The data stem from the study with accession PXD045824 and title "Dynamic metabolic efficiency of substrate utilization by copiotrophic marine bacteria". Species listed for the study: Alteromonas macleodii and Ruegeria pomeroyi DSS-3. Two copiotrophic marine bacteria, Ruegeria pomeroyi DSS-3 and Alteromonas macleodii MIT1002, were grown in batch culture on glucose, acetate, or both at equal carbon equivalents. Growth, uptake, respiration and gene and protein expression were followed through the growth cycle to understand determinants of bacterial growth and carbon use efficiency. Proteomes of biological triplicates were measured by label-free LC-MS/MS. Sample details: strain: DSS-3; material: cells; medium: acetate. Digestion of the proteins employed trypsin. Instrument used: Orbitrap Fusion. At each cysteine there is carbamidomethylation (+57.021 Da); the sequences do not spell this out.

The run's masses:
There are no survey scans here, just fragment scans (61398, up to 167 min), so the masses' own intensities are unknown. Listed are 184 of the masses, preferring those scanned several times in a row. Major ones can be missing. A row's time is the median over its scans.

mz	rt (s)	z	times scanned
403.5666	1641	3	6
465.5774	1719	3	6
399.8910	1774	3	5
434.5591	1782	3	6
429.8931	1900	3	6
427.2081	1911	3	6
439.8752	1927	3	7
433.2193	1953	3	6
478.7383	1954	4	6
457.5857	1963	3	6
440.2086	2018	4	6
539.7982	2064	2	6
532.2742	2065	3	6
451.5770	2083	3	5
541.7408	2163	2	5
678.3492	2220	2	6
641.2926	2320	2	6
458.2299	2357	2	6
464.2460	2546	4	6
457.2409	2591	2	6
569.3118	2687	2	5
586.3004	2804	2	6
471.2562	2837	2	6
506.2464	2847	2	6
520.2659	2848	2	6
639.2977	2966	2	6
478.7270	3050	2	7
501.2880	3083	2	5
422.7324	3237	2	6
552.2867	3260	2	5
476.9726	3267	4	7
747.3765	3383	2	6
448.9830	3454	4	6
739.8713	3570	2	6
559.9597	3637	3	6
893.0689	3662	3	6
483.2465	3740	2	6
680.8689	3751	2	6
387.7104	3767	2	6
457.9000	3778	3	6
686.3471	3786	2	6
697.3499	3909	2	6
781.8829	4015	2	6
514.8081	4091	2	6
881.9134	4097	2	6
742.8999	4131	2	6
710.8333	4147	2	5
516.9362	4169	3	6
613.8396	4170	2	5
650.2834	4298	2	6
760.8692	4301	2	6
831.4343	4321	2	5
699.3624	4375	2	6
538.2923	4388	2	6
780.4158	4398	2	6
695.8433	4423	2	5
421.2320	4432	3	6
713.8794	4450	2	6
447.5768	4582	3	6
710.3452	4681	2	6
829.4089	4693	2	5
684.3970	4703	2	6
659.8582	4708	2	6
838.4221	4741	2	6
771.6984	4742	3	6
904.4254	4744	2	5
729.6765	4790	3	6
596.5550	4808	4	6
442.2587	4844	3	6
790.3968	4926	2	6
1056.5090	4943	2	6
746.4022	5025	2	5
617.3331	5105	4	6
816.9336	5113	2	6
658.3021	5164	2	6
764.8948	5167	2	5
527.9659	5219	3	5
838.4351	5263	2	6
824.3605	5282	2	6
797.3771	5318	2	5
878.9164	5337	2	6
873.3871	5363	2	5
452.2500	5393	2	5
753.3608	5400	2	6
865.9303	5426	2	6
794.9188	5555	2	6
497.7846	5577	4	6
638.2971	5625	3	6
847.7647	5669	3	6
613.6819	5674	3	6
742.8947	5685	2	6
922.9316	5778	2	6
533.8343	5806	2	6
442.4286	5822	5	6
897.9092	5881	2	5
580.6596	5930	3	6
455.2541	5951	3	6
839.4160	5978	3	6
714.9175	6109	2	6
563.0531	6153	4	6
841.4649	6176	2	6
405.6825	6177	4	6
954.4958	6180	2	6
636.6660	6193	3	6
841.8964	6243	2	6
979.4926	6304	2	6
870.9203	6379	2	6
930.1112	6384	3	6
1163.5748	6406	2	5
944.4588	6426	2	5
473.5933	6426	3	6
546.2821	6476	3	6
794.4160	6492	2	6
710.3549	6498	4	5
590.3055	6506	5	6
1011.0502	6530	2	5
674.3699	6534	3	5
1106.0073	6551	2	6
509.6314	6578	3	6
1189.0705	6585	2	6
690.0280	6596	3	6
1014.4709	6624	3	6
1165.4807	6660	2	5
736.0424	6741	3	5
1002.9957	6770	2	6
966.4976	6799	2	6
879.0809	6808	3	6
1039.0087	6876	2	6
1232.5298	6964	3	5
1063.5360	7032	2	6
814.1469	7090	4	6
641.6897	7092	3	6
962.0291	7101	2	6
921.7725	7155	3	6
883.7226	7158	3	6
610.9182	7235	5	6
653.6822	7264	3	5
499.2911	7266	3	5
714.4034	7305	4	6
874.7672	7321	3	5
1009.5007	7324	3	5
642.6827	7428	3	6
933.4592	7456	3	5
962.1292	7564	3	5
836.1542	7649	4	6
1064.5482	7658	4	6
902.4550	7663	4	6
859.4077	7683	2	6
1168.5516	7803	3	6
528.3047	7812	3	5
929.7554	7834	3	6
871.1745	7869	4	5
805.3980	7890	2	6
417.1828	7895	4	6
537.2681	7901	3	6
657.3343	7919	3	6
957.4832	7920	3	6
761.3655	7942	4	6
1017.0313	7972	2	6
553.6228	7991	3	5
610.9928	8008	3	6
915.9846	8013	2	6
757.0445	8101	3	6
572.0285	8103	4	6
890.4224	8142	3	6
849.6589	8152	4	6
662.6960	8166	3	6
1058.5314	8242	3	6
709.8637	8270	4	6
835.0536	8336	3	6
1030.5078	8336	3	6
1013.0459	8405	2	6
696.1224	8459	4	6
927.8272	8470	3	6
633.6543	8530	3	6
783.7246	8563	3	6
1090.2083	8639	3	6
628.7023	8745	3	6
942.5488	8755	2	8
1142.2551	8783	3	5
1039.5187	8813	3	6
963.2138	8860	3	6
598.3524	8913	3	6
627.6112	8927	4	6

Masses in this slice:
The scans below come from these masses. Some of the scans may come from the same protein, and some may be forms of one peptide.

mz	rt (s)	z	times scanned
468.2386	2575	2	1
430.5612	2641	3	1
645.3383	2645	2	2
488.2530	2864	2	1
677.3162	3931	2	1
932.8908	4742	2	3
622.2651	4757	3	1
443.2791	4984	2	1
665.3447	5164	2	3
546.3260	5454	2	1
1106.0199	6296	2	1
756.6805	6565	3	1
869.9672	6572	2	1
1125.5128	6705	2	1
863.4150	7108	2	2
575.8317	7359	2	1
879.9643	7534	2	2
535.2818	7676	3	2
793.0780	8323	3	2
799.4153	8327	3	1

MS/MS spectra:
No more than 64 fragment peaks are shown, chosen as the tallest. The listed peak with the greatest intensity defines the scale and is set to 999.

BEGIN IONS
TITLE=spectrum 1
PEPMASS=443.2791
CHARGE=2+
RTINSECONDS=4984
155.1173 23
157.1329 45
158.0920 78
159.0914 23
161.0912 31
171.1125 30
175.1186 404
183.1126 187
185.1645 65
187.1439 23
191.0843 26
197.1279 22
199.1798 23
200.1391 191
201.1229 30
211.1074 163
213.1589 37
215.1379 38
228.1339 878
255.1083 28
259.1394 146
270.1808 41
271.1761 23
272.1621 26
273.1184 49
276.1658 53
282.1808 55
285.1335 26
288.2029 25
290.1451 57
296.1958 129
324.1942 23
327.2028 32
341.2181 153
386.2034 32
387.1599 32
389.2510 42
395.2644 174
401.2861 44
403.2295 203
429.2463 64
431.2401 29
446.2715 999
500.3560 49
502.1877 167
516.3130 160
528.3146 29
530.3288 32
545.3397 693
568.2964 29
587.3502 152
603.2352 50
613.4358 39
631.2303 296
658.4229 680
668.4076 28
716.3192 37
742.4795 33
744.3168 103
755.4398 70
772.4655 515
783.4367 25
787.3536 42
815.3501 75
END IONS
Matched peaks: 175.1186 -> y1 +R, 276.1658 -> y2 +T, 389.2510 -> y3 +L, 446.2715 -> y4 +G, 545.3397 -> y5 +V, 658.4229 -> y6 +L, 772.4655 -> y7 +N, 228.1339 -> b2 +IN, 341.2181 -> b3 +L, 158.0920 -> y1-NH3, 259.1394 -> y2-NH3, 429.2463 -> y4-NH3, 528.3146 -> y5-NH3, 755.4398 -> y7-NH3, 211.1074 -> b2-NH3, 324.1942 -> b3-NH3, 200.1391 -> a2, 171.1125 -> int. GL, 185.1645 -> int. LV-CO, 187.1439 -> int. LT-CO, 197.1279 -> int. LT-H2O, 213.1589 -> int. LV, 215.1379 -> int. LT, 270.1808 -> int. LVG, 272.1621 -> int. GLT, 327.2028 -> int. NLV
Match: INLVGLTR (99%)
Source protein: Dual-specificity RNA methyltransferase RlmN (rlmN, Q5LN66)
Another precursor seems to contribute: DRDDELAILDR (3+, m/z 444.22): 290.1451 -> y2, 387.1599 -> b3, 403.2295 -> y3, 502.1877 -> b4, 516.3130 -> y4, 587.3502 -> y5, 631.2303 -> b5, 744.3168 -> b6, 815.3501 -> b7

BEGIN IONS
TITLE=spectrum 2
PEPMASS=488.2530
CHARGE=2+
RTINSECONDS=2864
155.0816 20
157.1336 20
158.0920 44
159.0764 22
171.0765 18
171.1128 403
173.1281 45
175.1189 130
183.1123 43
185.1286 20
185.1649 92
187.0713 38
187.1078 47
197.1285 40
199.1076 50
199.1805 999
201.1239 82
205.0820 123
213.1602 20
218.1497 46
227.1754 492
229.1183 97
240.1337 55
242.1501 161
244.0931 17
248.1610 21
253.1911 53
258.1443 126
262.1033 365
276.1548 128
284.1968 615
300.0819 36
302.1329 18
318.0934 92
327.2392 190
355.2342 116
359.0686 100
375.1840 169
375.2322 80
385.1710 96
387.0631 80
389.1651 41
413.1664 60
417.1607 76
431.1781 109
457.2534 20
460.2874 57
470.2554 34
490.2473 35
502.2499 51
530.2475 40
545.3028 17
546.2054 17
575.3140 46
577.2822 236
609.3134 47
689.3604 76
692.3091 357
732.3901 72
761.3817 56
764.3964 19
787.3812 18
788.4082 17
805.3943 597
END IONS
Matched peaks: 276.1548 -> y2 +EK, 490.2473 -> y4 +DV, 577.2822 -> y5 +S, 692.3091 -> y6 +D, 805.3943 -> y7 +L, 171.1128 -> b2 +AV, 284.1968 -> b3 +L, 258.1443 -> y2-H2O, 787.3812 -> y7-H2O, 300.0819 -> int. DSD-H2O, 302.1329 -> int. SDV, 318.0934 -> int. DSD, 417.1607 -> int. DSDV, 431.1781 -> int. LDSD
Match: AVLDSDVEK (99%)
Source protein: DUF5333 domain-containing protein (SPO2775, Q5LPS4)

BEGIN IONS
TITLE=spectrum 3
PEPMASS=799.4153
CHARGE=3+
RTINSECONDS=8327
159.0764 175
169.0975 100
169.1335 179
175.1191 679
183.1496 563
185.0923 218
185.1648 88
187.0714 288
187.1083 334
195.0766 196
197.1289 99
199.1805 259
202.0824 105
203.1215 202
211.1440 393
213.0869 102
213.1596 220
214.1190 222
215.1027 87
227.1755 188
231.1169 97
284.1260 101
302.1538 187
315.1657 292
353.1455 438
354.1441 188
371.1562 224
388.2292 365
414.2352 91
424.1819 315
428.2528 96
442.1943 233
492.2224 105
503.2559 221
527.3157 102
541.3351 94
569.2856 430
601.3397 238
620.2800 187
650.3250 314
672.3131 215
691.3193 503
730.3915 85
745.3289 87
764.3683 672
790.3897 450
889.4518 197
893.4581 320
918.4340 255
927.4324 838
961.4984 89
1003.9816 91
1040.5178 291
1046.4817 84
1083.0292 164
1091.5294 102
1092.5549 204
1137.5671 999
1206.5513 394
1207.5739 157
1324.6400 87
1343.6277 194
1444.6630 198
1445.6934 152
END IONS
Matched peaks: 175.1191 -> y1 +R, 388.2292 -> y3 +NV, 503.2559 -> y4 +D, 650.3250 -> y5 +F, 764.3683 -> y6 +N, 927.4324 -> y7 +Y, 1040.5178 -> y8 +L, 1137.5671 -> y9 +P, 569.2856 -> y9++, 227.1755 -> b2 +LL, 428.2528 -> b4 +SN, 541.3351 -> b5 +I, 199.1805 -> a2, 284.1260 -> int. GEP, 302.1538 -> int. LMG, 315.1657 -> int. LSN, 414.2352 -> int. SNIV
Match: LLSNIVLMGMGEPLYNFDNVR isolated at M+1 (90%)
Source protein: Dual-specificity RNA methyltransferase RlmN (rlmN, Q5LN66)

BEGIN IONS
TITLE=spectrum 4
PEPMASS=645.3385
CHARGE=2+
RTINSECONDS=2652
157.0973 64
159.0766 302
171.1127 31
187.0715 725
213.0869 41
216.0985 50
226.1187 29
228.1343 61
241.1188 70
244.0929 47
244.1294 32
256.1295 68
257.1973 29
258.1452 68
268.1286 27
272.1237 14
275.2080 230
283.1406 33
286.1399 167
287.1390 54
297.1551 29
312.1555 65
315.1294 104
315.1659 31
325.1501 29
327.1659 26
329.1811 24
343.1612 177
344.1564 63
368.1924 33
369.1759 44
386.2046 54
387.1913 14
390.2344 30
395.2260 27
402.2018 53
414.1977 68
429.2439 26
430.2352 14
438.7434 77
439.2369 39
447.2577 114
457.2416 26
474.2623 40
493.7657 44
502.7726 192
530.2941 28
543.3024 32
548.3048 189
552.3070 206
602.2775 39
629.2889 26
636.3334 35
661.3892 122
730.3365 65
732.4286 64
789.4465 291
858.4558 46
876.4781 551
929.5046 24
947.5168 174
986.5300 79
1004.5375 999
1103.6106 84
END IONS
Matched peaks: 275.2080 -> y2 +KK, 390.2344 -> y3 +D, 447.2577 -> y4 +G, 548.3048 -> y5 +T, 661.3892 -> y6 +L, 732.4286 -> y7 +A, 789.4465 -> y8 +G, 395.2260 -> y8++, 876.4781 -> y9 +S, 438.7434 -> y9++, 947.5168 -> y10 +A, 474.2623 -> y10++, 1004.5375 -> y11 +G, 502.7726 -> y11++, 1103.6106 -> y12 +V, 552.3070 -> y12++, 187.0715 -> b2 +DA, 286.1399 -> b3 +V, 343.1612 -> b4 +G, 414.1977 -> b5 +A, 629.2889 -> b8 +SGA, 257.1973 -> y2-H2O, 429.2439 -> y4-H2O, 530.2941 -> y5-H2O, 929.5046 -> y10-H2O, 986.5300 -> y11-H2O, 493.7657 -> y11-H2O++, 543.3024 -> y12-H2O++, 268.1286 -> b3-H2O, 325.1501 -> b4-H2O, 159.0766 -> a2, 258.1452 -> a3, 315.1659 -> a4, 386.2046 -> a5, 636.3334 -> precursor-H2O++, 157.0973 -> int. VG, 171.1127 -> int. AV, 216.0985 -> int. GAS, 228.1343 -> int. AVG, 244.1294 -> int. DK, 329.1811 -> int. SGAL, 402.2018 -> int. TGDK
Match: DAVGASGALTGDKK (99%)
Source protein: Delta-aminolevulinic acid dehydratase (hemB, Q5LRP9)

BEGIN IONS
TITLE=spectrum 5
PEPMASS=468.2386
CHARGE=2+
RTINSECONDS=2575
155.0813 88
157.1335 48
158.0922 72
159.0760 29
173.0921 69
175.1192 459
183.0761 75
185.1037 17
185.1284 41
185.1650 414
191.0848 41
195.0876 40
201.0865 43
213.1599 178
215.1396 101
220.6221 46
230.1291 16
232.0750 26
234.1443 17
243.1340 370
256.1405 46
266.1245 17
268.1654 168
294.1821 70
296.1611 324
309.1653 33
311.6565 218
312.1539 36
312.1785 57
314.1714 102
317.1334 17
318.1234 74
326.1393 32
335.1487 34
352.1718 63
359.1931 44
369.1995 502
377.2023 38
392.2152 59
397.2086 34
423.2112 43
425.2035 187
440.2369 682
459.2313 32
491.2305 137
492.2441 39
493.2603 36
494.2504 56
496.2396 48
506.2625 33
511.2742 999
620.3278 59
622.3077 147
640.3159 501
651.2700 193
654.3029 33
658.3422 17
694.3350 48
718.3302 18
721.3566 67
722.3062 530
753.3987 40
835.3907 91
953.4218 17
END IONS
Matched peaks: 175.1192 -> y1 +R, 312.1785 -> y2 +H, 369.1995 -> y3 +G, 440.2369 -> y4 +A, 220.6221 -> y4++, 511.2742 -> y5 +A, 256.1405 -> y5++, 640.3159 -> y6 +E, 753.3987 -> y7 +L, 377.2023 -> y7++, 183.0761 -> b2 +(-17.03)-QA, 296.1611 -> b3 +L, 425.2035 -> b4 +E, 496.2396 -> b5 +A, 158.0922 -> y1-NH3, 352.1718 -> y3-NH3, 423.2112 -> y4-NH3, 494.2504 -> y5-NH3, 622.3077 -> y6-H2O, 311.6565 -> y6-H2O++, 155.0813 -> a2, 268.1654 -> a3, 397.2086 -> a4, 459.2313 -> precursor-H2O++, 157.1335 -> int. AL-CO, 173.0921 -> int. EA-CO, 185.1284 -> int. AL, 195.0876 -> int. GH, 201.0865 -> int. EA, 215.1396 -> int. LE-CO, 243.1340 -> int. LE, 266.1245 -> int. AGH, 314.1714 -> int. ALE
Match: (-17.03)-QALEAAGHR (99%)
Source protein: Delta-aminolevulinic acid dehydratase (hemB, Q5LRP9)

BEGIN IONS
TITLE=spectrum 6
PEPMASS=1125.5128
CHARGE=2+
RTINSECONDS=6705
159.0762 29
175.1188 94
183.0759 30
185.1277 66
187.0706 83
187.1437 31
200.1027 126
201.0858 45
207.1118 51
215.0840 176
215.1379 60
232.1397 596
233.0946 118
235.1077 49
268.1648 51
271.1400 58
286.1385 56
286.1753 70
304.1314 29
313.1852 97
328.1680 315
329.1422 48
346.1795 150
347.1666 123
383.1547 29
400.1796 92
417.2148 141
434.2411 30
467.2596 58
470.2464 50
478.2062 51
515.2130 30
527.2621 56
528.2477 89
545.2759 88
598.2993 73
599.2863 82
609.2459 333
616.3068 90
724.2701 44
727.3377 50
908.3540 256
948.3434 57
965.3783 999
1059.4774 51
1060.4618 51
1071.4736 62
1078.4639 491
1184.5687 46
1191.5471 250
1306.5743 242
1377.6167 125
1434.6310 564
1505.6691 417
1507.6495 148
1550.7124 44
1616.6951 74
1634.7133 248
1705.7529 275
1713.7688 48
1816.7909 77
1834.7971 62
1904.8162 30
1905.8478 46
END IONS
Matched peaks: 175.1188 -> y1 +R, 232.1397 -> y2 +G, 347.1666 -> y3 +D, 478.2062 -> y4 +M, 609.2459 -> y5 +M, 724.2701 -> y6 +D, 908.3540 -> y8 +PS, 965.3783 -> y9 +G, 1078.4639 -> y10 +I, 1191.5471 -> y11 +I, 1306.5743 -> y12 +D, 1377.6167 -> y13 +A, 1434.6310 -> y14 +G, 1505.6691 -> y15 +A, 1634.7133 -> y16 +E, 1705.7529 -> y17 +A, 233.0946 -> b2 +MT, 346.1795 -> b3 +L, 417.2148 -> b4 +A, 545.2759 -> b5 +Q, 616.3068 -> b6 +A, 1059.4774 -> b11, 948.3434 -> y9-NH3, 1060.4618 -> y10-H2O, 1616.6951 -> y16-H2O, 1816.7909 -> y18-NH3, 215.0840 -> b2-H2O, 328.1680 -> b3-H2O, 527.2621 -> b5-H2O, 528.2477 -> b5-NH3, 598.2993 -> b6-H2O, 599.2863 -> b6-NH3, 727.3377 -> b7-H2O, 159.0762 -> int. AD-CO, 183.0759 -> int. AE-H2O, 185.1277 -> int. LA, 187.0706 -> int. AD, 187.1437 -> int. TL-CO, 200.1027 -> int. AQ, 201.0858 -> int. AE, 215.1379 -> int. TL, 268.1648 -> int. IGP, 271.1400 -> int. AQA, 286.1753 -> int. TLA, 313.1852 -> int. LAQ, 329.1422 -> int. QAE, 400.1796 -> int. AQAE
Match: MTLAQAEAGADIIGPSDMMDGR (99%)
Source protein: Delta-aminolevulinic acid dehydratase (hemB, Q5LRP9)

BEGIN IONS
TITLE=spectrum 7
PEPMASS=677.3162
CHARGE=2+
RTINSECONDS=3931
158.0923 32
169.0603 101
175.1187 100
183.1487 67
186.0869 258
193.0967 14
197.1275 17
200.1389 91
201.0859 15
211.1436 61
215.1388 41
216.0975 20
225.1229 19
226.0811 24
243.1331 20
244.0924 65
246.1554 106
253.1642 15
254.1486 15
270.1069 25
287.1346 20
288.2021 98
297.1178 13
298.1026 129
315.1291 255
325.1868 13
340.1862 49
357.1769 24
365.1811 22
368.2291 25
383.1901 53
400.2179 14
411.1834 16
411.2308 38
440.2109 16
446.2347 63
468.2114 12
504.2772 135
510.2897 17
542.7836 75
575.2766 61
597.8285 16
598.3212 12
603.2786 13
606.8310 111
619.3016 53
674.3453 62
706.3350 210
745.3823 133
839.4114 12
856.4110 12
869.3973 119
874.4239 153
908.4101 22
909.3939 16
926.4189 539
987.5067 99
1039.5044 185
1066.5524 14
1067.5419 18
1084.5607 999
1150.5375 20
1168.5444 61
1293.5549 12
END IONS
Matched peaks: 175.1187 -> y1 +R, 288.2021 -> y2 +I, 504.2772 -> y4 +SE, 619.3016 -> y5 +D, 706.3350 -> y6 +S, 869.3973 -> y7 +Y, 926.4189 -> y8 +G, 1039.5044 -> y9 +L, 1168.5444 -> y10 +E, 186.0869 -> b2 +AN, 315.1291 -> b3 +E, 400.2179 -> y3-NH3, 908.4101 -> y8-H2O, 909.3939 -> y8-NH3, 1150.5375 -> y10-H2O, 169.0603 -> b2-NH3, 297.1178 -> b3-H2O, 298.1026 -> b3-NH3, 411.1834 -> b4-NH3, 468.2114 -> b5-NH3, 158.0923 -> a2, 287.1346 -> a3, 215.1388 -> int. EL-CO, 216.0975 -> int. NE-CO, 225.1229 -> int. EL-H2O, 226.0811 -> int. NE-H2O, 243.1331 -> int. EL, 244.0924 -> int. NE, 357.1769 -> int. NEL
Match: ANELGYSDSEIR (99%)
Source protein: DUF5333 domain-containing protein (SPO2775, Q5LPS4)
Another precursor seems to contribute: AAKPLEAVEAEAR (2+, m/z 677.87): 246.1554 -> y2, 368.2291 -> b4, 446.2347 -> y4, 575.2766 -> y5, 674.3453 -> y6, 745.3823 -> y7, 874.4239 -> y8, 987.5067 -> y9, 1084.5607 -> y10

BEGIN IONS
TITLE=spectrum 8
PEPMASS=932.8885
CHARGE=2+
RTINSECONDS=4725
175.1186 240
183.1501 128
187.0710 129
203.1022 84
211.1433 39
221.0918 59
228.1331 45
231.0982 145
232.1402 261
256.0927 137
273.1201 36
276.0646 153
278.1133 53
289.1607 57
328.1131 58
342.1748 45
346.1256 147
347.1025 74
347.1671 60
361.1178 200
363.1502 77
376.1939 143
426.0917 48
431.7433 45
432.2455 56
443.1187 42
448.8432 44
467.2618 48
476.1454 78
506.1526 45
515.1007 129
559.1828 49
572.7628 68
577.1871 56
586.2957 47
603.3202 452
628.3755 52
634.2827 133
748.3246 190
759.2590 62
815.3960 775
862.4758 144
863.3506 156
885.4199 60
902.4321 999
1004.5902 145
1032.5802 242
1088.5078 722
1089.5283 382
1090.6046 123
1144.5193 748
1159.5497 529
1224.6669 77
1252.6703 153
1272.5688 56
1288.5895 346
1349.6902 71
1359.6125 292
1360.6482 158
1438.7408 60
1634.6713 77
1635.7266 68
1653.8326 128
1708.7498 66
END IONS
Matched peaks: 175.1186 -> y1 +R, 289.1607 -> y2 +N, 376.1939 -> y3 +S, 603.3202 -> y5 +NL, 815.3960 -> y7 +PD, 902.4321 -> y8 +S, 1088.5078 -> y9 +W, 1159.5497 -> y10 +A, 1288.5895 -> y11 +E, 1359.6125 -> y12 +A, 1634.6713 -> y14 +DC, 231.0982 -> b2 +TE, 346.1256 -> b3 +D, 506.1526 -> b4 +C, 577.1871 -> b5 +A, 586.2957 -> y5-NH3, 328.1131 -> b3-H2O, 559.1828 -> b5-H2O, 759.2590 -> b7-H2O, 203.1022 -> a2, 228.1331 -> int. NL, 276.0646 -> int. DC, 347.1025 -> int. DCA, 361.1178 -> int. CAE, 476.1454 -> int. EDCA
Match: TEDCAEAWSPDNLSNR (99%)
Source protein: Delta-aminolevulinic acid dehydratase (hemB, Q5LRP9)

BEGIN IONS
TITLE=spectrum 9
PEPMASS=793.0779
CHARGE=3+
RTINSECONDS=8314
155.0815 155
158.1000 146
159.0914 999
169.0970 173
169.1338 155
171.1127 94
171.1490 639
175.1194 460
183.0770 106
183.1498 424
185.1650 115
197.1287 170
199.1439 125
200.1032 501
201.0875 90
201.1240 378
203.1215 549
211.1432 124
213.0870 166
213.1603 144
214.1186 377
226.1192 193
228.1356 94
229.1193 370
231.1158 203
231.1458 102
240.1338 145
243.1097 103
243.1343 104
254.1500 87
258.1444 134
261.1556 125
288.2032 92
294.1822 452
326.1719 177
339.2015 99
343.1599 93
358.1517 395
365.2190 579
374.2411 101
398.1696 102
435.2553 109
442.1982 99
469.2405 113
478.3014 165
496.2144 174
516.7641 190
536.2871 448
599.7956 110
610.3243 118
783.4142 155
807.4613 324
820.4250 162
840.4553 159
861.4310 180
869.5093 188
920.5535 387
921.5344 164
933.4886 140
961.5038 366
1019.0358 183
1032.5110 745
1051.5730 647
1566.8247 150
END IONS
Matched peaks: 294.1822 -> y2 +FK, 365.2190 -> y3 +A, 478.3014 -> y4 +L, 807.4613 -> y7 +ESL, 920.5535 -> y8 +L, 1051.5730 -> y9 +M, 783.4142 -> y14++, 961.5038 -> y17++ +GWI, 214.1186 -> b3 +AAA, 231.1458 -> y4-NH3++, 496.2144 -> b6-NH3, 358.1517 -> int. NGW, 159.0914 -> immonium W
Match: AAAQNGWIDGDKVMLESLLAFK (90%)
Source protein: Delta-aminolevulinic acid dehydratase (hemB, Q5LRP9)

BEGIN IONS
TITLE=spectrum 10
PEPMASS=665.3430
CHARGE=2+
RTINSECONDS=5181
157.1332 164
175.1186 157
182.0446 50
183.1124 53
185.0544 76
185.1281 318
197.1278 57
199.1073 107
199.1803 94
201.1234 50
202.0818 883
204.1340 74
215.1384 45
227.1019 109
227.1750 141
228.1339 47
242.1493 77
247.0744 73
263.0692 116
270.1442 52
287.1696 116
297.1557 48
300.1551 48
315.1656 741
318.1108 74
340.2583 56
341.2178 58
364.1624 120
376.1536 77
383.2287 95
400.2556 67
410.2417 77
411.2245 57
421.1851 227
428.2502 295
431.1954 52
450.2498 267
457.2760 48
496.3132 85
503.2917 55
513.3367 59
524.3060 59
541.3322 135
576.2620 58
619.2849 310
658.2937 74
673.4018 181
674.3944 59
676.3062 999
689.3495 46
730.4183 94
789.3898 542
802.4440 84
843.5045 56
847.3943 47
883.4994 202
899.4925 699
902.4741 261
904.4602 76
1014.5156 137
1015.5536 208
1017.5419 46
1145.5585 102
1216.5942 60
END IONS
Matched peaks: 175.1186 -> y1 +R, 503.2917 -> y4 +QLS, 673.4018 -> y6 +GI, 802.4440 -> y7 +E, 899.4925 -> y8 +P, 450.2498 -> y8++, 1014.5156 -> y9 +D, 1145.5585 -> y10 +M, 1216.5942 -> y11 +A, 185.1281 -> b2 +IA, 431.1954 -> b4 +MD, 157.1332 -> a2, 300.1551 -> int. EGI, 318.1108 -> int. AMD
Match: IAMDPEGIQLSR (99%)
Source protein: Dual-specificity RNA methyltransferase RlmN (rlmN, Q5LN66)
Another precursor seems to contribute: SNILLIGPTGCGK (2+, m/z 665.36): 202.0818 -> b2, 204.1340 -> y2, 315.1656 -> b3, 364.1624 -> y3, 421.1851 -> y4, 428.2502 -> b4, 541.3322 -> b5, 619.2849 -> y6, 676.3062 -> y7, 789.3898 -> y8, 902.4741 -> y9, 1015.5536 -> y10

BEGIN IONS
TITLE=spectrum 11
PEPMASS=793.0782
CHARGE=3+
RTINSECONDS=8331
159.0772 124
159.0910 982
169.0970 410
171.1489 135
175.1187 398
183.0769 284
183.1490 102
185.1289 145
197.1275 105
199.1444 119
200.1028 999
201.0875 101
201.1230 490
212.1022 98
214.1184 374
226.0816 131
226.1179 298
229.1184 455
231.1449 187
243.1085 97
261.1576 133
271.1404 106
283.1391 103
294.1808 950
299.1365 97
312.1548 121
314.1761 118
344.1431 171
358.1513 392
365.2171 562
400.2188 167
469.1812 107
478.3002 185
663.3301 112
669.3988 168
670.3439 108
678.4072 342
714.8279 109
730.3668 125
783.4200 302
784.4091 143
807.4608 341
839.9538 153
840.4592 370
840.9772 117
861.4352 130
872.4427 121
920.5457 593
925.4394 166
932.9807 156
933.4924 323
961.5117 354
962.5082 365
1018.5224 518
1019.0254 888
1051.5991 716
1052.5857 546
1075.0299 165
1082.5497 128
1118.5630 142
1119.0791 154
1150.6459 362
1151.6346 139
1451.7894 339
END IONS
The same precursor as scan 9 and at about the same time. Shared peaks include scan 9's b3, y2, y3, y4, y7, y8, y14++ and y17++.
Matched peaks: 294.1808 -> y2 +FK, 365.2171 -> y3 +A, 478.3002 -> y4 +L, 678.4072 -> y6 +SL, 807.4608 -> y7 +E, 920.5457 -> y8 +L, 1051.5991 -> y9 +M, 1150.6459 -> y10 +V, 783.4200 -> y14++, 839.9538 -> y15++ +I, 932.9807 -> y16++ +W, 961.5117 -> y17++ +G, 1018.5224 -> y18++ +N, 1082.5497 -> y19++ +Q, 214.1184 -> b3 +AAA, 231.1449 -> y4-NH3++, 185.1289 -> int. LA, 200.1028 -> int. AQ, 201.1230 -> int. SL, 229.1184 -> int. ID, 243.1085 -> int. QN, 271.1404 -> int. AAQ, 358.1513 -> int. NGW, 400.2188 -> int. GDKV, 159.0910 -> immonium W, 1019.0254 -> y18++ isotope
Match: AAAQNGWIDGDKVMLESLLAFK (99%)
Source protein: Delta-aminolevulinic acid dehydratase (hemB, Q5LRP9)

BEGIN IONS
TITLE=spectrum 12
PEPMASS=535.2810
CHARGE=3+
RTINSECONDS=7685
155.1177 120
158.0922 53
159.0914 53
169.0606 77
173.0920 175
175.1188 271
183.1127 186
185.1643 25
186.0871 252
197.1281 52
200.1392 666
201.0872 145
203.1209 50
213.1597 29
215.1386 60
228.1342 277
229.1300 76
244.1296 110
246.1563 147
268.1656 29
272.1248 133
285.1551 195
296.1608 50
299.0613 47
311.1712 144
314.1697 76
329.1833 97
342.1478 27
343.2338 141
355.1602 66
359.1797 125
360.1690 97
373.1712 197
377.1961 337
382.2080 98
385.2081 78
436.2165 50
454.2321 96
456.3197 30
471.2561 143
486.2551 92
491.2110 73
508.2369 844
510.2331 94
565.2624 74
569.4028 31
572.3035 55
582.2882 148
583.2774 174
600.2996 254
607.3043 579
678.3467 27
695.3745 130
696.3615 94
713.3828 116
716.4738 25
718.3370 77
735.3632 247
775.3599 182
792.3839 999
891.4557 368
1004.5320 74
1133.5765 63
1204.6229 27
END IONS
Matched peaks: 175.1188 -> y1 +R, 246.1563 -> y2 +A, 377.1961 -> y3 +M, 508.2369 -> y4 +M, 607.3043 -> y5 +V, 735.3632 -> y6 +Q, 792.3839 -> y7 +G, 891.4557 -> y8 +V, 1004.5320 -> y9 +I, 1133.5765 -> y10 +E, 1204.6229 -> y11 +A, 228.1342 -> b2 +NL, 329.1833 -> b3 +T, 471.2561 -> b5 +AA, 600.2996 -> b6 +E, 713.3828 -> b7 +I, 158.0922 -> y1-NH3, 229.1300 -> y2-NH3, 360.1690 -> y3-NH3, 491.2110 -> y4-NH3, 718.3370 -> y6-NH3, 775.3599 -> y7-NH3, 311.1712 -> b3-H2O, 382.2080 -> b4-H2O, 454.2321 -> b5-NH3, 582.2882 -> b6-H2O, 583.2774 -> b6-NH3, 695.3745 -> b7-H2O, 696.3615 -> b7-NH3, 200.1392 -> a2, 572.3035 -> a6, 173.0920 -> int. TA, 185.1643 -> int. IV-CO, 186.0871 -> int. GQ, 197.1281 -> int. LT-H2O, 201.0872 -> int. AE, 213.1597 -> int. IV, 215.1386 -> int. LT, 244.1296 -> int. TAA, 272.1248 -> int. AAE, 285.1551 -> int. VGQ, 296.1608 -> int. AEI-H2O, 314.1697 -> int. AEI, 373.1712 -> int. TAAE, 385.2081 -> int. AAEI
Match: NLTAAEIVGQVMMAR (99%)
Source protein: Dual-specificity RNA methyltransferase RlmN (rlmN, Q5LN66)

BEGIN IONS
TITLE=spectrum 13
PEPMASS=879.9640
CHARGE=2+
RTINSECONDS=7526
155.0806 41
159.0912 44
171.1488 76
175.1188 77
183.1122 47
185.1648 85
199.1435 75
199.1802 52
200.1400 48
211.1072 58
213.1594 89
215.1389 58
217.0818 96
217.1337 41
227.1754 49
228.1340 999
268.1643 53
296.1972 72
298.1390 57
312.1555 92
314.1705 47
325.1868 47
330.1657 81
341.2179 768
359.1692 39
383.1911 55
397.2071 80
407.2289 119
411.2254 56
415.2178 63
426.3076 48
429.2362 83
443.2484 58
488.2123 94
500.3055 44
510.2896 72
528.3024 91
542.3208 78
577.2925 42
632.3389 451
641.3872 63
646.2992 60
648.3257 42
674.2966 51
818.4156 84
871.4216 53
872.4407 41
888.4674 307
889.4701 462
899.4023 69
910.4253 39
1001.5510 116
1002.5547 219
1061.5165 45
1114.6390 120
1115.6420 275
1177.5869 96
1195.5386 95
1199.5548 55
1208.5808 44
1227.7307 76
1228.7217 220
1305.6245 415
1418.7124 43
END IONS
Matched peaks: 407.2289 -> y3 +PYK, 632.3389 -> y6 +PGA, 818.4156 -> y7 +W, 1208.5808 -> y10 +FNE, 1305.6245 -> y11 +P, 1418.7124 -> y12 +I, 228.1340 -> b2 +IN, 341.2179 -> b3 +L, 211.1072 -> b2-NH3, 200.1400 -> a2, 155.0806 -> int. PG, 199.1802 -> int. LI-CO, 227.1754 -> int. LI, 359.1692 -> int. PFN, 488.2123 -> int. PFNE, 674.2966 -> int. PFNEW, 159.0912 -> immonium W
Match: INLIPFNEWPGAPYK (99%)
Source protein: Dual-specificity RNA methyltransferase RlmN (rlmN, Q5LN66)

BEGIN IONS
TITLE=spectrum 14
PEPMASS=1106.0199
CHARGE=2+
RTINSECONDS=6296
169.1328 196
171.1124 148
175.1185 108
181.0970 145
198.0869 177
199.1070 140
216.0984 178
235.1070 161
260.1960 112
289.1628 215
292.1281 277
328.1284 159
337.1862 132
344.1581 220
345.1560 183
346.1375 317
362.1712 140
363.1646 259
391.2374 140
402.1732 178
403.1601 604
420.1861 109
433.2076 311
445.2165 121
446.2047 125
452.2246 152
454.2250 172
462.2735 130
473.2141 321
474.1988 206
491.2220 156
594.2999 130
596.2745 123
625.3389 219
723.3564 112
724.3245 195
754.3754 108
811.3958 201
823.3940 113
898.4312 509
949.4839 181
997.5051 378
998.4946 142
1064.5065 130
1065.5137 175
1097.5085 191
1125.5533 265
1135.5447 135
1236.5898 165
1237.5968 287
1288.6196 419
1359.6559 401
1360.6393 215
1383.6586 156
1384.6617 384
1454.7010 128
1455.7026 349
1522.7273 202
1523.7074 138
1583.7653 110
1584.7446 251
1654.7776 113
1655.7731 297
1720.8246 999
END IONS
Matched peaks: 260.1960 -> y2 +IK, 391.2374 -> y3 +M, 462.2735 -> y4 +A, 625.3389 -> y5 +Y, 754.3754 -> y6 +E, 811.3958 -> y7 +G, 898.4312 -> y8 +S, 997.5051 -> y9 +V, 1125.5533 -> y10 +Q, 1288.6196 -> y11 +Y, 1359.6559 -> y12 +A, 1522.7273 -> y13 +Y, 1720.8246 -> y15 +PT, 998.4946 -> y18++ +FGA, 216.0984 -> b2 +QS, 363.1646 -> b3 +F, 420.1861 -> b4 +G, 491.2220 -> b5 +A, 198.0869 -> b2-H2O, 345.1560 -> b3-H2O, 346.1375 -> b3-NH3, 402.1732 -> b4-H2O, 403.1601 -> b4-NH3, 473.2141 -> b5-H2O, 474.1988 -> b5-NH3, 1097.5085 -> precursor-NH3++, 171.1124 -> int. PT-CO, 181.0970 -> int. PT-H2O, 199.1070 -> int. PT, 235.1070 -> int. SF, 292.1281 -> int. YQ, 344.1581 -> int. PTY-H2O, 362.1712 -> int. PTY, 433.2076 -> int. APTY, 724.3245 -> int. PTYAYQ
Match: QSFGAPTYAYQVSGEYAMIK (99%)
Source protein: Delta-aminolevulinic acid dehydratase (hemB, Q5LRP9)

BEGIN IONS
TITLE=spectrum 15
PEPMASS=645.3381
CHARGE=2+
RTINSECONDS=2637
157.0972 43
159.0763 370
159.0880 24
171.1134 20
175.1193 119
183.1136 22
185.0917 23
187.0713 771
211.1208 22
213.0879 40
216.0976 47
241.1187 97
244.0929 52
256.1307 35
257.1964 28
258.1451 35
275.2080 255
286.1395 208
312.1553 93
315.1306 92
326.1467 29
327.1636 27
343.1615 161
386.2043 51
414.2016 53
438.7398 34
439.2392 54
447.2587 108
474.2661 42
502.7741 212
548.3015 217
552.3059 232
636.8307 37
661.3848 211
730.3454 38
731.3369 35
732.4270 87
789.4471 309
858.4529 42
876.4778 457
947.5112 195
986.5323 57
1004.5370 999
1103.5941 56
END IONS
Same precursor as scan 4 and at about the same time. Recurring here: that scan's y9, y9++, y10, y10++, y11, y11++, y12 and y12++.
Matched peaks: 275.2080 -> y2 +KK, 447.2587 -> y4 +GD, 548.3015 -> y5 +T, 661.3848 -> y6 +L, 732.4270 -> y7 +A, 789.4471 -> y8 +G, 876.4778 -> y9 +S, 438.7398 -> y9++, 947.5112 -> y10 +A, 474.2661 -> y10++, 1004.5370 -> y11 +G, 502.7741 -> y11++, 1103.5941 -> y12 +V, 552.3059 -> y12++, 187.0713 -> b2 +DA, 286.1395 -> b3 +V, 343.1615 -> b4 +G, 414.2016 -> b5 +A, 257.1964 -> y2-H2O, 858.4529 -> y9-H2O, 986.5323 -> y11-H2O, 159.0763 -> a2, 258.1451 -> a3, 386.2043 -> a5, 636.8307 -> precursor-NH3++, 157.0972 -> int. VG, 171.1134 -> int. AV, 216.0976 -> int. GAS
Match: DAVGASGALTGDKK (99%)
Source protein: Delta-aminolevulinic acid dehydratase (hemB, Q5LRP9)

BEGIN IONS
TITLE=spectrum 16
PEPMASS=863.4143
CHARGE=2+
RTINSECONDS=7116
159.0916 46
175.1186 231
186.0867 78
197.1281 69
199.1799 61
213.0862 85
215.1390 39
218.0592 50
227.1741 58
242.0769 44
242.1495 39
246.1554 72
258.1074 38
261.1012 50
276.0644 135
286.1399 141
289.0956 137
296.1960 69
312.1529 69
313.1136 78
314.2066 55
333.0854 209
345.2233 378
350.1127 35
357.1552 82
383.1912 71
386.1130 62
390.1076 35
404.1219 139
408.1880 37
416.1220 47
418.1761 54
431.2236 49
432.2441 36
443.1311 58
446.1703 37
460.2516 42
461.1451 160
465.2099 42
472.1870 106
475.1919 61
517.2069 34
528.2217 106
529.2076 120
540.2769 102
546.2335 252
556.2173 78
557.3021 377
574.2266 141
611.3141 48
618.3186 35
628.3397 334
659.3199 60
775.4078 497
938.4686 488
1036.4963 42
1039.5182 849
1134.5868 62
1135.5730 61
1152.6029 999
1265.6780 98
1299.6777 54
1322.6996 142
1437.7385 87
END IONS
Matched peaks: 175.1186 -> y1 +R, 246.1554 -> y2 +A, 345.2233 -> y3 +V, 460.2516 -> y4 +D, 557.3021 -> y5 +P, 628.3397 -> y6 +A, 775.4078 -> y7 +F, 938.4686 -> y8 +Y, 1039.5182 -> y9 +T, 1152.6029 -> y10 +L, 1265.6780 -> y11 +I, 1322.6996 -> y12 +G, 1437.7385 -> y13 +D, 289.0956 -> b3 +AGC, 404.1219 -> b4 +D, 461.1451 -> b5 +G, 574.2266 -> b6 +I, 540.2769 -> y5-NH3, 611.3141 -> y6-NH3, 1134.5868 -> y10-H2O, 1135.5730 -> y10-NH3, 386.1130 -> b4-H2O, 443.1311 -> b5-H2O, 556.2173 -> b6-H2O, 261.1012 -> a3, 546.2335 -> a6, 197.1281 -> int. LT-H2O, 199.1799 -> int. IL-CO, 213.0862 -> int. PD, 215.1390 -> int. LT, 218.0592 -> int. GC, 227.1741 -> int. IL, 276.0644 -> int. CD, 286.1399 -> int. DGI, 312.1529 -> int. PDV, 333.0854 -> int. GCD, 383.1912 -> int. APDV, 390.1076 -> int. GCDG, 446.1703 -> int. CDGI
Match: AGCDGILTYFAPDVAR (99%)
Source protein: Delta-aminolevulinic acid dehydratase (hemB, Q5LRP9)

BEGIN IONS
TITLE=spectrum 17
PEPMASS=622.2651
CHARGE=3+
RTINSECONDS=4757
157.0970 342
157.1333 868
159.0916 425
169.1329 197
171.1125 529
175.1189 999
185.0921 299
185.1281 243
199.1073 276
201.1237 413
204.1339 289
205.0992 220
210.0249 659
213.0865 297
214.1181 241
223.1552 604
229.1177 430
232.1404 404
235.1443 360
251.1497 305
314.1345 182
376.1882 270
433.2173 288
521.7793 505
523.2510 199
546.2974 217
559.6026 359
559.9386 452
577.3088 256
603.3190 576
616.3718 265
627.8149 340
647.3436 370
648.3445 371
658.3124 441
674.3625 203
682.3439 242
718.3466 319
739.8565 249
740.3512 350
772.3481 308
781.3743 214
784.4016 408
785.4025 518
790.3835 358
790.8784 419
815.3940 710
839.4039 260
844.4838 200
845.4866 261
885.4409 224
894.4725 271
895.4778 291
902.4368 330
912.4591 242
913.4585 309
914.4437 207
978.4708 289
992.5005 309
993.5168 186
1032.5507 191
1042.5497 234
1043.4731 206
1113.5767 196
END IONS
The same neutral mass as scan 8, at another charge. Recurring here: scan 8's y1, y3, y5, y7 and y8.
Matched peaks: 175.1189 -> y1 +R, 376.1882 -> y3 +SN, 603.3190 -> y5 +NL, 718.3466 -> y6 +D, 815.3940 -> y7 +P, 902.4368 -> y8 +S, 213.0865 -> b2-H2O, 159.0916 -> immonium W
Match: TEDCAEAWSPDNLSNR (90%)
Source protein: Delta-aminolevulinic acid dehydratase (hemB, Q5LRP9)

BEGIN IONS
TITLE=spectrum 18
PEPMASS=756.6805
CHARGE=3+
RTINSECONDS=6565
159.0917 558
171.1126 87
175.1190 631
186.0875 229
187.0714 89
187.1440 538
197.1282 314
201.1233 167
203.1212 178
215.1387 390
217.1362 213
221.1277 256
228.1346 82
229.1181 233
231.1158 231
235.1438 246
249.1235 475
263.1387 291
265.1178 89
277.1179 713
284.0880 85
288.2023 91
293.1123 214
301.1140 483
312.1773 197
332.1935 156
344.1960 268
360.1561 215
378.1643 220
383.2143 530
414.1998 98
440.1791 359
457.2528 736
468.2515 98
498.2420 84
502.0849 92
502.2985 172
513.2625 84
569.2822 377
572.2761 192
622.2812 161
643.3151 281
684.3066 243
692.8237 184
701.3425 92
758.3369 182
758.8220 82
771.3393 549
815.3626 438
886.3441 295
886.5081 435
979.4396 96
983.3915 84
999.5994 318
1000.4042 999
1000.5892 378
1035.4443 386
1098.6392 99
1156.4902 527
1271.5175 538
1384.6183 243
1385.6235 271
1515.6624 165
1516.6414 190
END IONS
Matched peaks: 175.1190 -> y1 +R, 312.1773 -> y2 +H, 383.2143 -> y3 +A, 498.2420 -> y4 +D, 569.2822 -> y5 +A, 684.3066 -> y6 +D, 771.3393 -> y7 +S, 1000.4042 -> y9 +ND, 1156.4902 -> y11 +GV, 1271.5175 -> y12 +D, 1384.6183 -> y13 +L, 1515.6624 -> y14 +M, 758.3369 -> y14++, 215.1387 -> b2 +IT, 983.3915 -> y9-NH3, 197.1282 -> b2-H2O, 344.1960 -> b3-H2O, 187.1440 -> a2, 360.1561 -> int. MLD, 378.1643 -> int. TFE, 440.1791 -> int. FEY, 1385.6235 -> y13 isotope
Match: ITFEYVMLDGVNDSDADAHR (99%)
Source protein: Dual-specificity RNA methyltransferase RlmN (rlmN, Q5LN66)

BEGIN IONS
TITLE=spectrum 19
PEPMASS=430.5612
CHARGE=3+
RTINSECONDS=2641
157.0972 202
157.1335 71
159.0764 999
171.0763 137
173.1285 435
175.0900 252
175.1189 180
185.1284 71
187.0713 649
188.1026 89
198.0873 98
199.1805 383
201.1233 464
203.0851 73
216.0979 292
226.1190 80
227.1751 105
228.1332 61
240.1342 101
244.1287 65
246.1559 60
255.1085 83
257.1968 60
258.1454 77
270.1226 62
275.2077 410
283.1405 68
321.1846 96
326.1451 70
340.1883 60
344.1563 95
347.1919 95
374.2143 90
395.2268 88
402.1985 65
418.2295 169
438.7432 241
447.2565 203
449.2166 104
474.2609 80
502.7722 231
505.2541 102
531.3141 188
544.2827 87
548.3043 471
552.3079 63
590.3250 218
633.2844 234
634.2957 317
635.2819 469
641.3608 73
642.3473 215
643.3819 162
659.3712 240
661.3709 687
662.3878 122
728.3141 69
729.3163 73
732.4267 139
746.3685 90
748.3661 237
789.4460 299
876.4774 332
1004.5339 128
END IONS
The same neutral mass as scan 15, at another charge and at about the same time. Shared peaks include that scan's y7, y8, y9, y9++, y10++, y11, y11++ and y12++.
Matched peaks: 275.2077 -> y2 +KK, 447.2565 -> y4 +GD, 548.3043 -> y5 +T, 732.4267 -> y7 +AL, 789.4460 -> y8 +G, 395.2268 -> y8++, 876.4774 -> y9 +S, 438.7432 -> y9++, 474.2609 -> y10++ +A, 1004.5339 -> y11 +G, 502.7722 -> y11++, 552.3079 -> y12++ +V, 187.0713 -> b2 +DA, 257.1968 -> y2-H2O, 643.3819 -> y6-H2O, 159.0764 -> a2, 258.1454 -> a3, 198.0873 -> int. GAS-H2O, 216.0979 -> int. GAS, 228.1332 -> int. AVG, 402.1985 -> int. TGDK
Match: DAVGASGALTGDKK (99%)
Source protein: Delta-aminolevulinic acid dehydratase (hemB, Q5LRP9)

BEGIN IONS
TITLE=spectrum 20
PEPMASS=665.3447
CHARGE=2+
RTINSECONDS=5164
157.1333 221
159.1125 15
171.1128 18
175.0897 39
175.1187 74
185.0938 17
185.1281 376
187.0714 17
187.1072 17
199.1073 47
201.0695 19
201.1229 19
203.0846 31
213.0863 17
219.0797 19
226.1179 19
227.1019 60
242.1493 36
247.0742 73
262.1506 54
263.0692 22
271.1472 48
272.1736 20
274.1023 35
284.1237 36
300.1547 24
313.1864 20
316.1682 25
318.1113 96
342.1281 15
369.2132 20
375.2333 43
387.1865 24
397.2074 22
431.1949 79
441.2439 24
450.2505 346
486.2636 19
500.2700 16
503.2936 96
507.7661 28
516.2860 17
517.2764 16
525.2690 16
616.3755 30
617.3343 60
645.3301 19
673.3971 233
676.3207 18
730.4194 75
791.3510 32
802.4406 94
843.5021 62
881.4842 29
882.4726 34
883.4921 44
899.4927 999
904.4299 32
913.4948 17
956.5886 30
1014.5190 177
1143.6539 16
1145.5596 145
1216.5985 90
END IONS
The same precursor as scan 10 and at about the same time. Recurring here: scan 10's y4, y6, y7, y8, y8++, y9, y10 and y11.
Matched peaks: 175.1187 -> y1 +R, 262.1506 -> y2 +S, 375.2333 -> y3 +L, 503.2936 -> y4 +Q, 616.3755 -> y5 +I, 673.3971 -> y6 +G, 802.4406 -> y7 +E, 899.4927 -> y8 +P, 450.2505 -> y8++, 1014.5190 -> y9 +D, 507.7661 -> y9++, 1145.5596 -> y10 +M, 1216.5985 -> y11 +A, 185.1281 -> b2 +IA, 316.1682 -> b3 +M, 431.1949 -> b4 +D, 486.2636 -> y4-NH3, 881.4842 -> y8-H2O, 882.4726 -> y8-NH3, 441.2439 -> y8-H2O++, 157.1333 -> a2, 171.1128 -> int. GI, 175.0897 -> int. AM-CO, 185.0938 -> int. DP-CO, 187.0714 -> int. EG, 199.1073 -> int. PE-CO, 201.1229 -> int. LS, 203.0846 -> int. AM, 213.0863 -> int. DP, 219.0797 -> int. MD-CO, 227.1019 -> int. PE, 242.1493 -> int. IQ, 247.0742 -> int. MD, 284.1237 -> int. PEG, 300.1547 -> int. EGI, 318.1113 -> int. AMD, 342.1281 -> int. DPE, 397.2074 -> int. PEGI, 525.2690 -> int. PEGIQ
Match: IAMDPEGIQLSR (99%)
Source protein: Dual-specificity RNA methyltransferase RlmN (rlmN, Q5LN66)

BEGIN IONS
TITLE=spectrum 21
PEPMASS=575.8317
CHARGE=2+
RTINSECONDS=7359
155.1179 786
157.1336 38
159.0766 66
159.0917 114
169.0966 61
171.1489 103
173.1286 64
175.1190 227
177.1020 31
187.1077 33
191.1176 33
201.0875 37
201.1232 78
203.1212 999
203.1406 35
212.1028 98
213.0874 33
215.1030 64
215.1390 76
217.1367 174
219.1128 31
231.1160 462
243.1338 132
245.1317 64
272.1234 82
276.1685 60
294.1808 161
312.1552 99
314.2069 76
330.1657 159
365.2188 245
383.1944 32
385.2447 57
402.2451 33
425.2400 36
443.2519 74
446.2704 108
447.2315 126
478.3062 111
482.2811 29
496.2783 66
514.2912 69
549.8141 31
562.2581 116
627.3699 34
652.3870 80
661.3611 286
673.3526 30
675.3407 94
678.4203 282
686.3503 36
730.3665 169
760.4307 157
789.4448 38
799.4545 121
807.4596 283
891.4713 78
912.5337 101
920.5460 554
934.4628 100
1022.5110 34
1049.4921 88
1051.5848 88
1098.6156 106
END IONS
Against scan 9, this peptide measures about 1226.56 Da lighter. The peaks in common include that scan's y2, y3, y4, y7, y8 and y9.
Matched peaks: 294.1808 -> y2 +FK, 365.2188 -> y3 +A, 478.3062 -> y4 +L, 678.4203 -> y6 +SL, 807.4596 -> y7 +E, 920.5460 -> y8 +L, 1051.5848 -> y9 +M, 231.1160 -> b2 +VM, 673.3526 -> b6, 276.1685 -> y2-H2O, 789.4448 -> y7-H2O, 203.1212 -> a2, 312.1552 -> int. LES-H2O, 314.2069 -> int. SLL, 330.1657 -> int. LES, 385.2447 -> int. SLLA, 443.2519 -> int. LESL
Match: VMLESLLAFK (99%)
Source protein: Delta-aminolevulinic acid dehydratase (hemB, Q5LRP9)
Another precursor seems to contribute: ASAAETVWLFGLHAVR (3+, m/z 576.65): 159.0766 -> b2, 175.1190 -> y1, 482.2811 -> y4, 652.3870 -> y6, 799.4545 -> y7, 1098.6156 -> y9

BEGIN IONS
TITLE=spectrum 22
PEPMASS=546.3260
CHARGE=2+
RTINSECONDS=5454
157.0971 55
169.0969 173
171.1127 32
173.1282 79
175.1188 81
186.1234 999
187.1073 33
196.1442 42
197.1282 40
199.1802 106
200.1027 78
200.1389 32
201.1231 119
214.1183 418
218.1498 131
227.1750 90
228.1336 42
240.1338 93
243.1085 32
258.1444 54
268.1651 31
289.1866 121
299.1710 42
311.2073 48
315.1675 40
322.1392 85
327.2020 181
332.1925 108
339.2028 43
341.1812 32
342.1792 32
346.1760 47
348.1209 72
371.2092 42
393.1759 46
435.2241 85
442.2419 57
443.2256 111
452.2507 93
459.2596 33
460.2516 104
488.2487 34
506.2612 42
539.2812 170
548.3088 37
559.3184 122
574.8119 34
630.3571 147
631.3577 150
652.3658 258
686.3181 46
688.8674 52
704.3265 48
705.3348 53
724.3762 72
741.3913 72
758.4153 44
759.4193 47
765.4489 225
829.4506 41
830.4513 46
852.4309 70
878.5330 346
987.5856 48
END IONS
Matched peaks: 218.1498 -> y2 +AK, 289.1866 -> y3 +A, 452.2507 -> y4 +Y, 539.2812 -> y5 +S, 652.3658 -> y6 +L, 765.4489 -> y7 +I, 878.5330 -> y8 +L, 214.1183 -> b2 +NV, 327.2020 -> b3 +L, 200.1389 -> y2-H2O, 201.1231 -> y2-NH3, 435.2241 -> y4-NH3, 186.1234 -> a2, 199.1802 -> int. LI-CO, 227.1750 -> int. LI, 322.1392 -> int. SYA, 393.1759 -> int. SYAA
Match: NVLILSYAAK (99%)
Source protein: Delta-aminolevulinic acid dehydratase (hemB, Q5LRP9)

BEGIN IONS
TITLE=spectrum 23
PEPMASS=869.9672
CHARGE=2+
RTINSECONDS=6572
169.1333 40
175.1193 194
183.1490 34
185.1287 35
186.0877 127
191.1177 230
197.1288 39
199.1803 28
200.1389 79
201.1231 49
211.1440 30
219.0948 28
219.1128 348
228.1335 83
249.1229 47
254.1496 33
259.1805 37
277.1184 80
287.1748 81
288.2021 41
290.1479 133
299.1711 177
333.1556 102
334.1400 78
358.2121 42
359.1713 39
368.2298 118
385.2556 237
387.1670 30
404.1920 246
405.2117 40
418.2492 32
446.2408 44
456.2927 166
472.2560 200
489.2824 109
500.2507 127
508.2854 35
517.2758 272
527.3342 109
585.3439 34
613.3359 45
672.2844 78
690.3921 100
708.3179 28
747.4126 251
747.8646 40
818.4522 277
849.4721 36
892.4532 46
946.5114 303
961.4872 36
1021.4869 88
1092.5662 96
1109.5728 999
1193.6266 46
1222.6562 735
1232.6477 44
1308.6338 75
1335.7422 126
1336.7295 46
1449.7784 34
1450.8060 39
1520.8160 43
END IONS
Matched peaks: 175.1193 -> y1 +R, 288.2021 -> y2 +I, 385.2556 -> y3 +P, 456.2927 -> y4 +A, 527.3342 -> y5 +A, 690.3921 -> y6 +Y, 747.4126 -> y7 +G, 818.4522 -> y8 +A, 946.5114 -> y9 +Q, 1109.5728 -> y10 +Y, 1222.6562 -> y11 +I, 1335.7422 -> y12 +I, 1449.7784 -> y13 +N, 1520.8160 -> y14 +A, 219.1128 -> b2 +AF, 290.1479 -> b3 +A, 404.1920 -> b4 +N, 517.2758 -> b5 +I, 368.2298 -> y3-NH3, 387.1670 -> b4-NH3, 500.2507 -> b5-NH3, 613.3359 -> b6-NH3, 191.1177 -> a2, 489.2824 -> a5, 183.1490 -> int. PI-CO, 186.0877 -> int. AN, 200.1389 -> int. NI-CO, 211.1440 -> int. PI, 228.1335 -> int. NI, 299.1711 -> int. ANI, 333.1556 -> int. FAN, 405.2117 -> int. IYQ, 446.2408 -> int. FANI
Match: AFANIIYQAGYAAPIR (99%)
Source protein: Dual-specificity RNA methyltransferase RlmN (rlmN, Q5LN66)

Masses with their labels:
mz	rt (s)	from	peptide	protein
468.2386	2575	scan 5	(-17.03)-QALEAAGHR	hemB
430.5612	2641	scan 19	DAVGASGALTGDKK	hemB
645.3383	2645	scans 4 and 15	DAVGASGALTGDKK	hemB
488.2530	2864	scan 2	AVLDSDVEK	DUF5333 domain-containing protein (Q5LPS4)
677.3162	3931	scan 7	ANELGYSDSEIR	DUF5333 domain-containing protein (Q5LPS4)
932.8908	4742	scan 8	TEDCAEAWSPDNLSNR	hemB
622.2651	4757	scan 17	TEDCAEAWSPDNLSNR	hemB
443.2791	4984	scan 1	INLVGLTR	rlmN
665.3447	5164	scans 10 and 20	IAMDPEGIQLSR	rlmN
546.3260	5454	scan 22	NVLILSYAAK	hemB
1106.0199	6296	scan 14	QSFGAPTYAYQVSGEYAMIK	hemB
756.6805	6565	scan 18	ITFEYVMLDGVNDSDADAHR	rlmN
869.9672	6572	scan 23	AFANIIYQAGYAAPIR	rlmN
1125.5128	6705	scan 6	MTLAQAEAGADIIGPSDMMDGR	hemB
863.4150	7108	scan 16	AGCDGILTYFAPDVAR	hemB
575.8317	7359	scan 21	VMLESLLAFK	hemB
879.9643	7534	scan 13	INLIPFNEWPGAPYK	rlmN
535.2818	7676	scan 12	NLTAAEIVGQVMMAR	rlmN
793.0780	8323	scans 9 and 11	AAAQNGWIDGDKVMLESLLAFK	hemB
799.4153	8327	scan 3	LLSNIVLMGMGEPLYNFDNVR isolated at M+1	rlmN

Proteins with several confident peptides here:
- Scans 1, 3, 10, 12, 13, 18, 20 and 23: 7 peptides of Dual-specificity RNA methyltransferase RlmN (rlmN, Q5LN66). These scans cover residues 23-30, 152-166, 184-204, 209-220, 288-307, 321-335 and 344-359 of its 393 residues.
- Scans 2 and 7: 2 peptides of DUF5333 domain-containing protein (SPO2775, Q5LPS4). These scans cover residues 103-123 of its 168 residues.
- Scans 4, 5, 6, 8, 9, 11, 14, 15, 16, 17, 19, 21 and 22: 9 peptides of Delta-aminolevulinic acid dehydratase (hemB, Q5LRP9). These scans cover residues 93-108, 157-178, 184-202, 213-226, 270-311 and 313-328 of its 332 residues.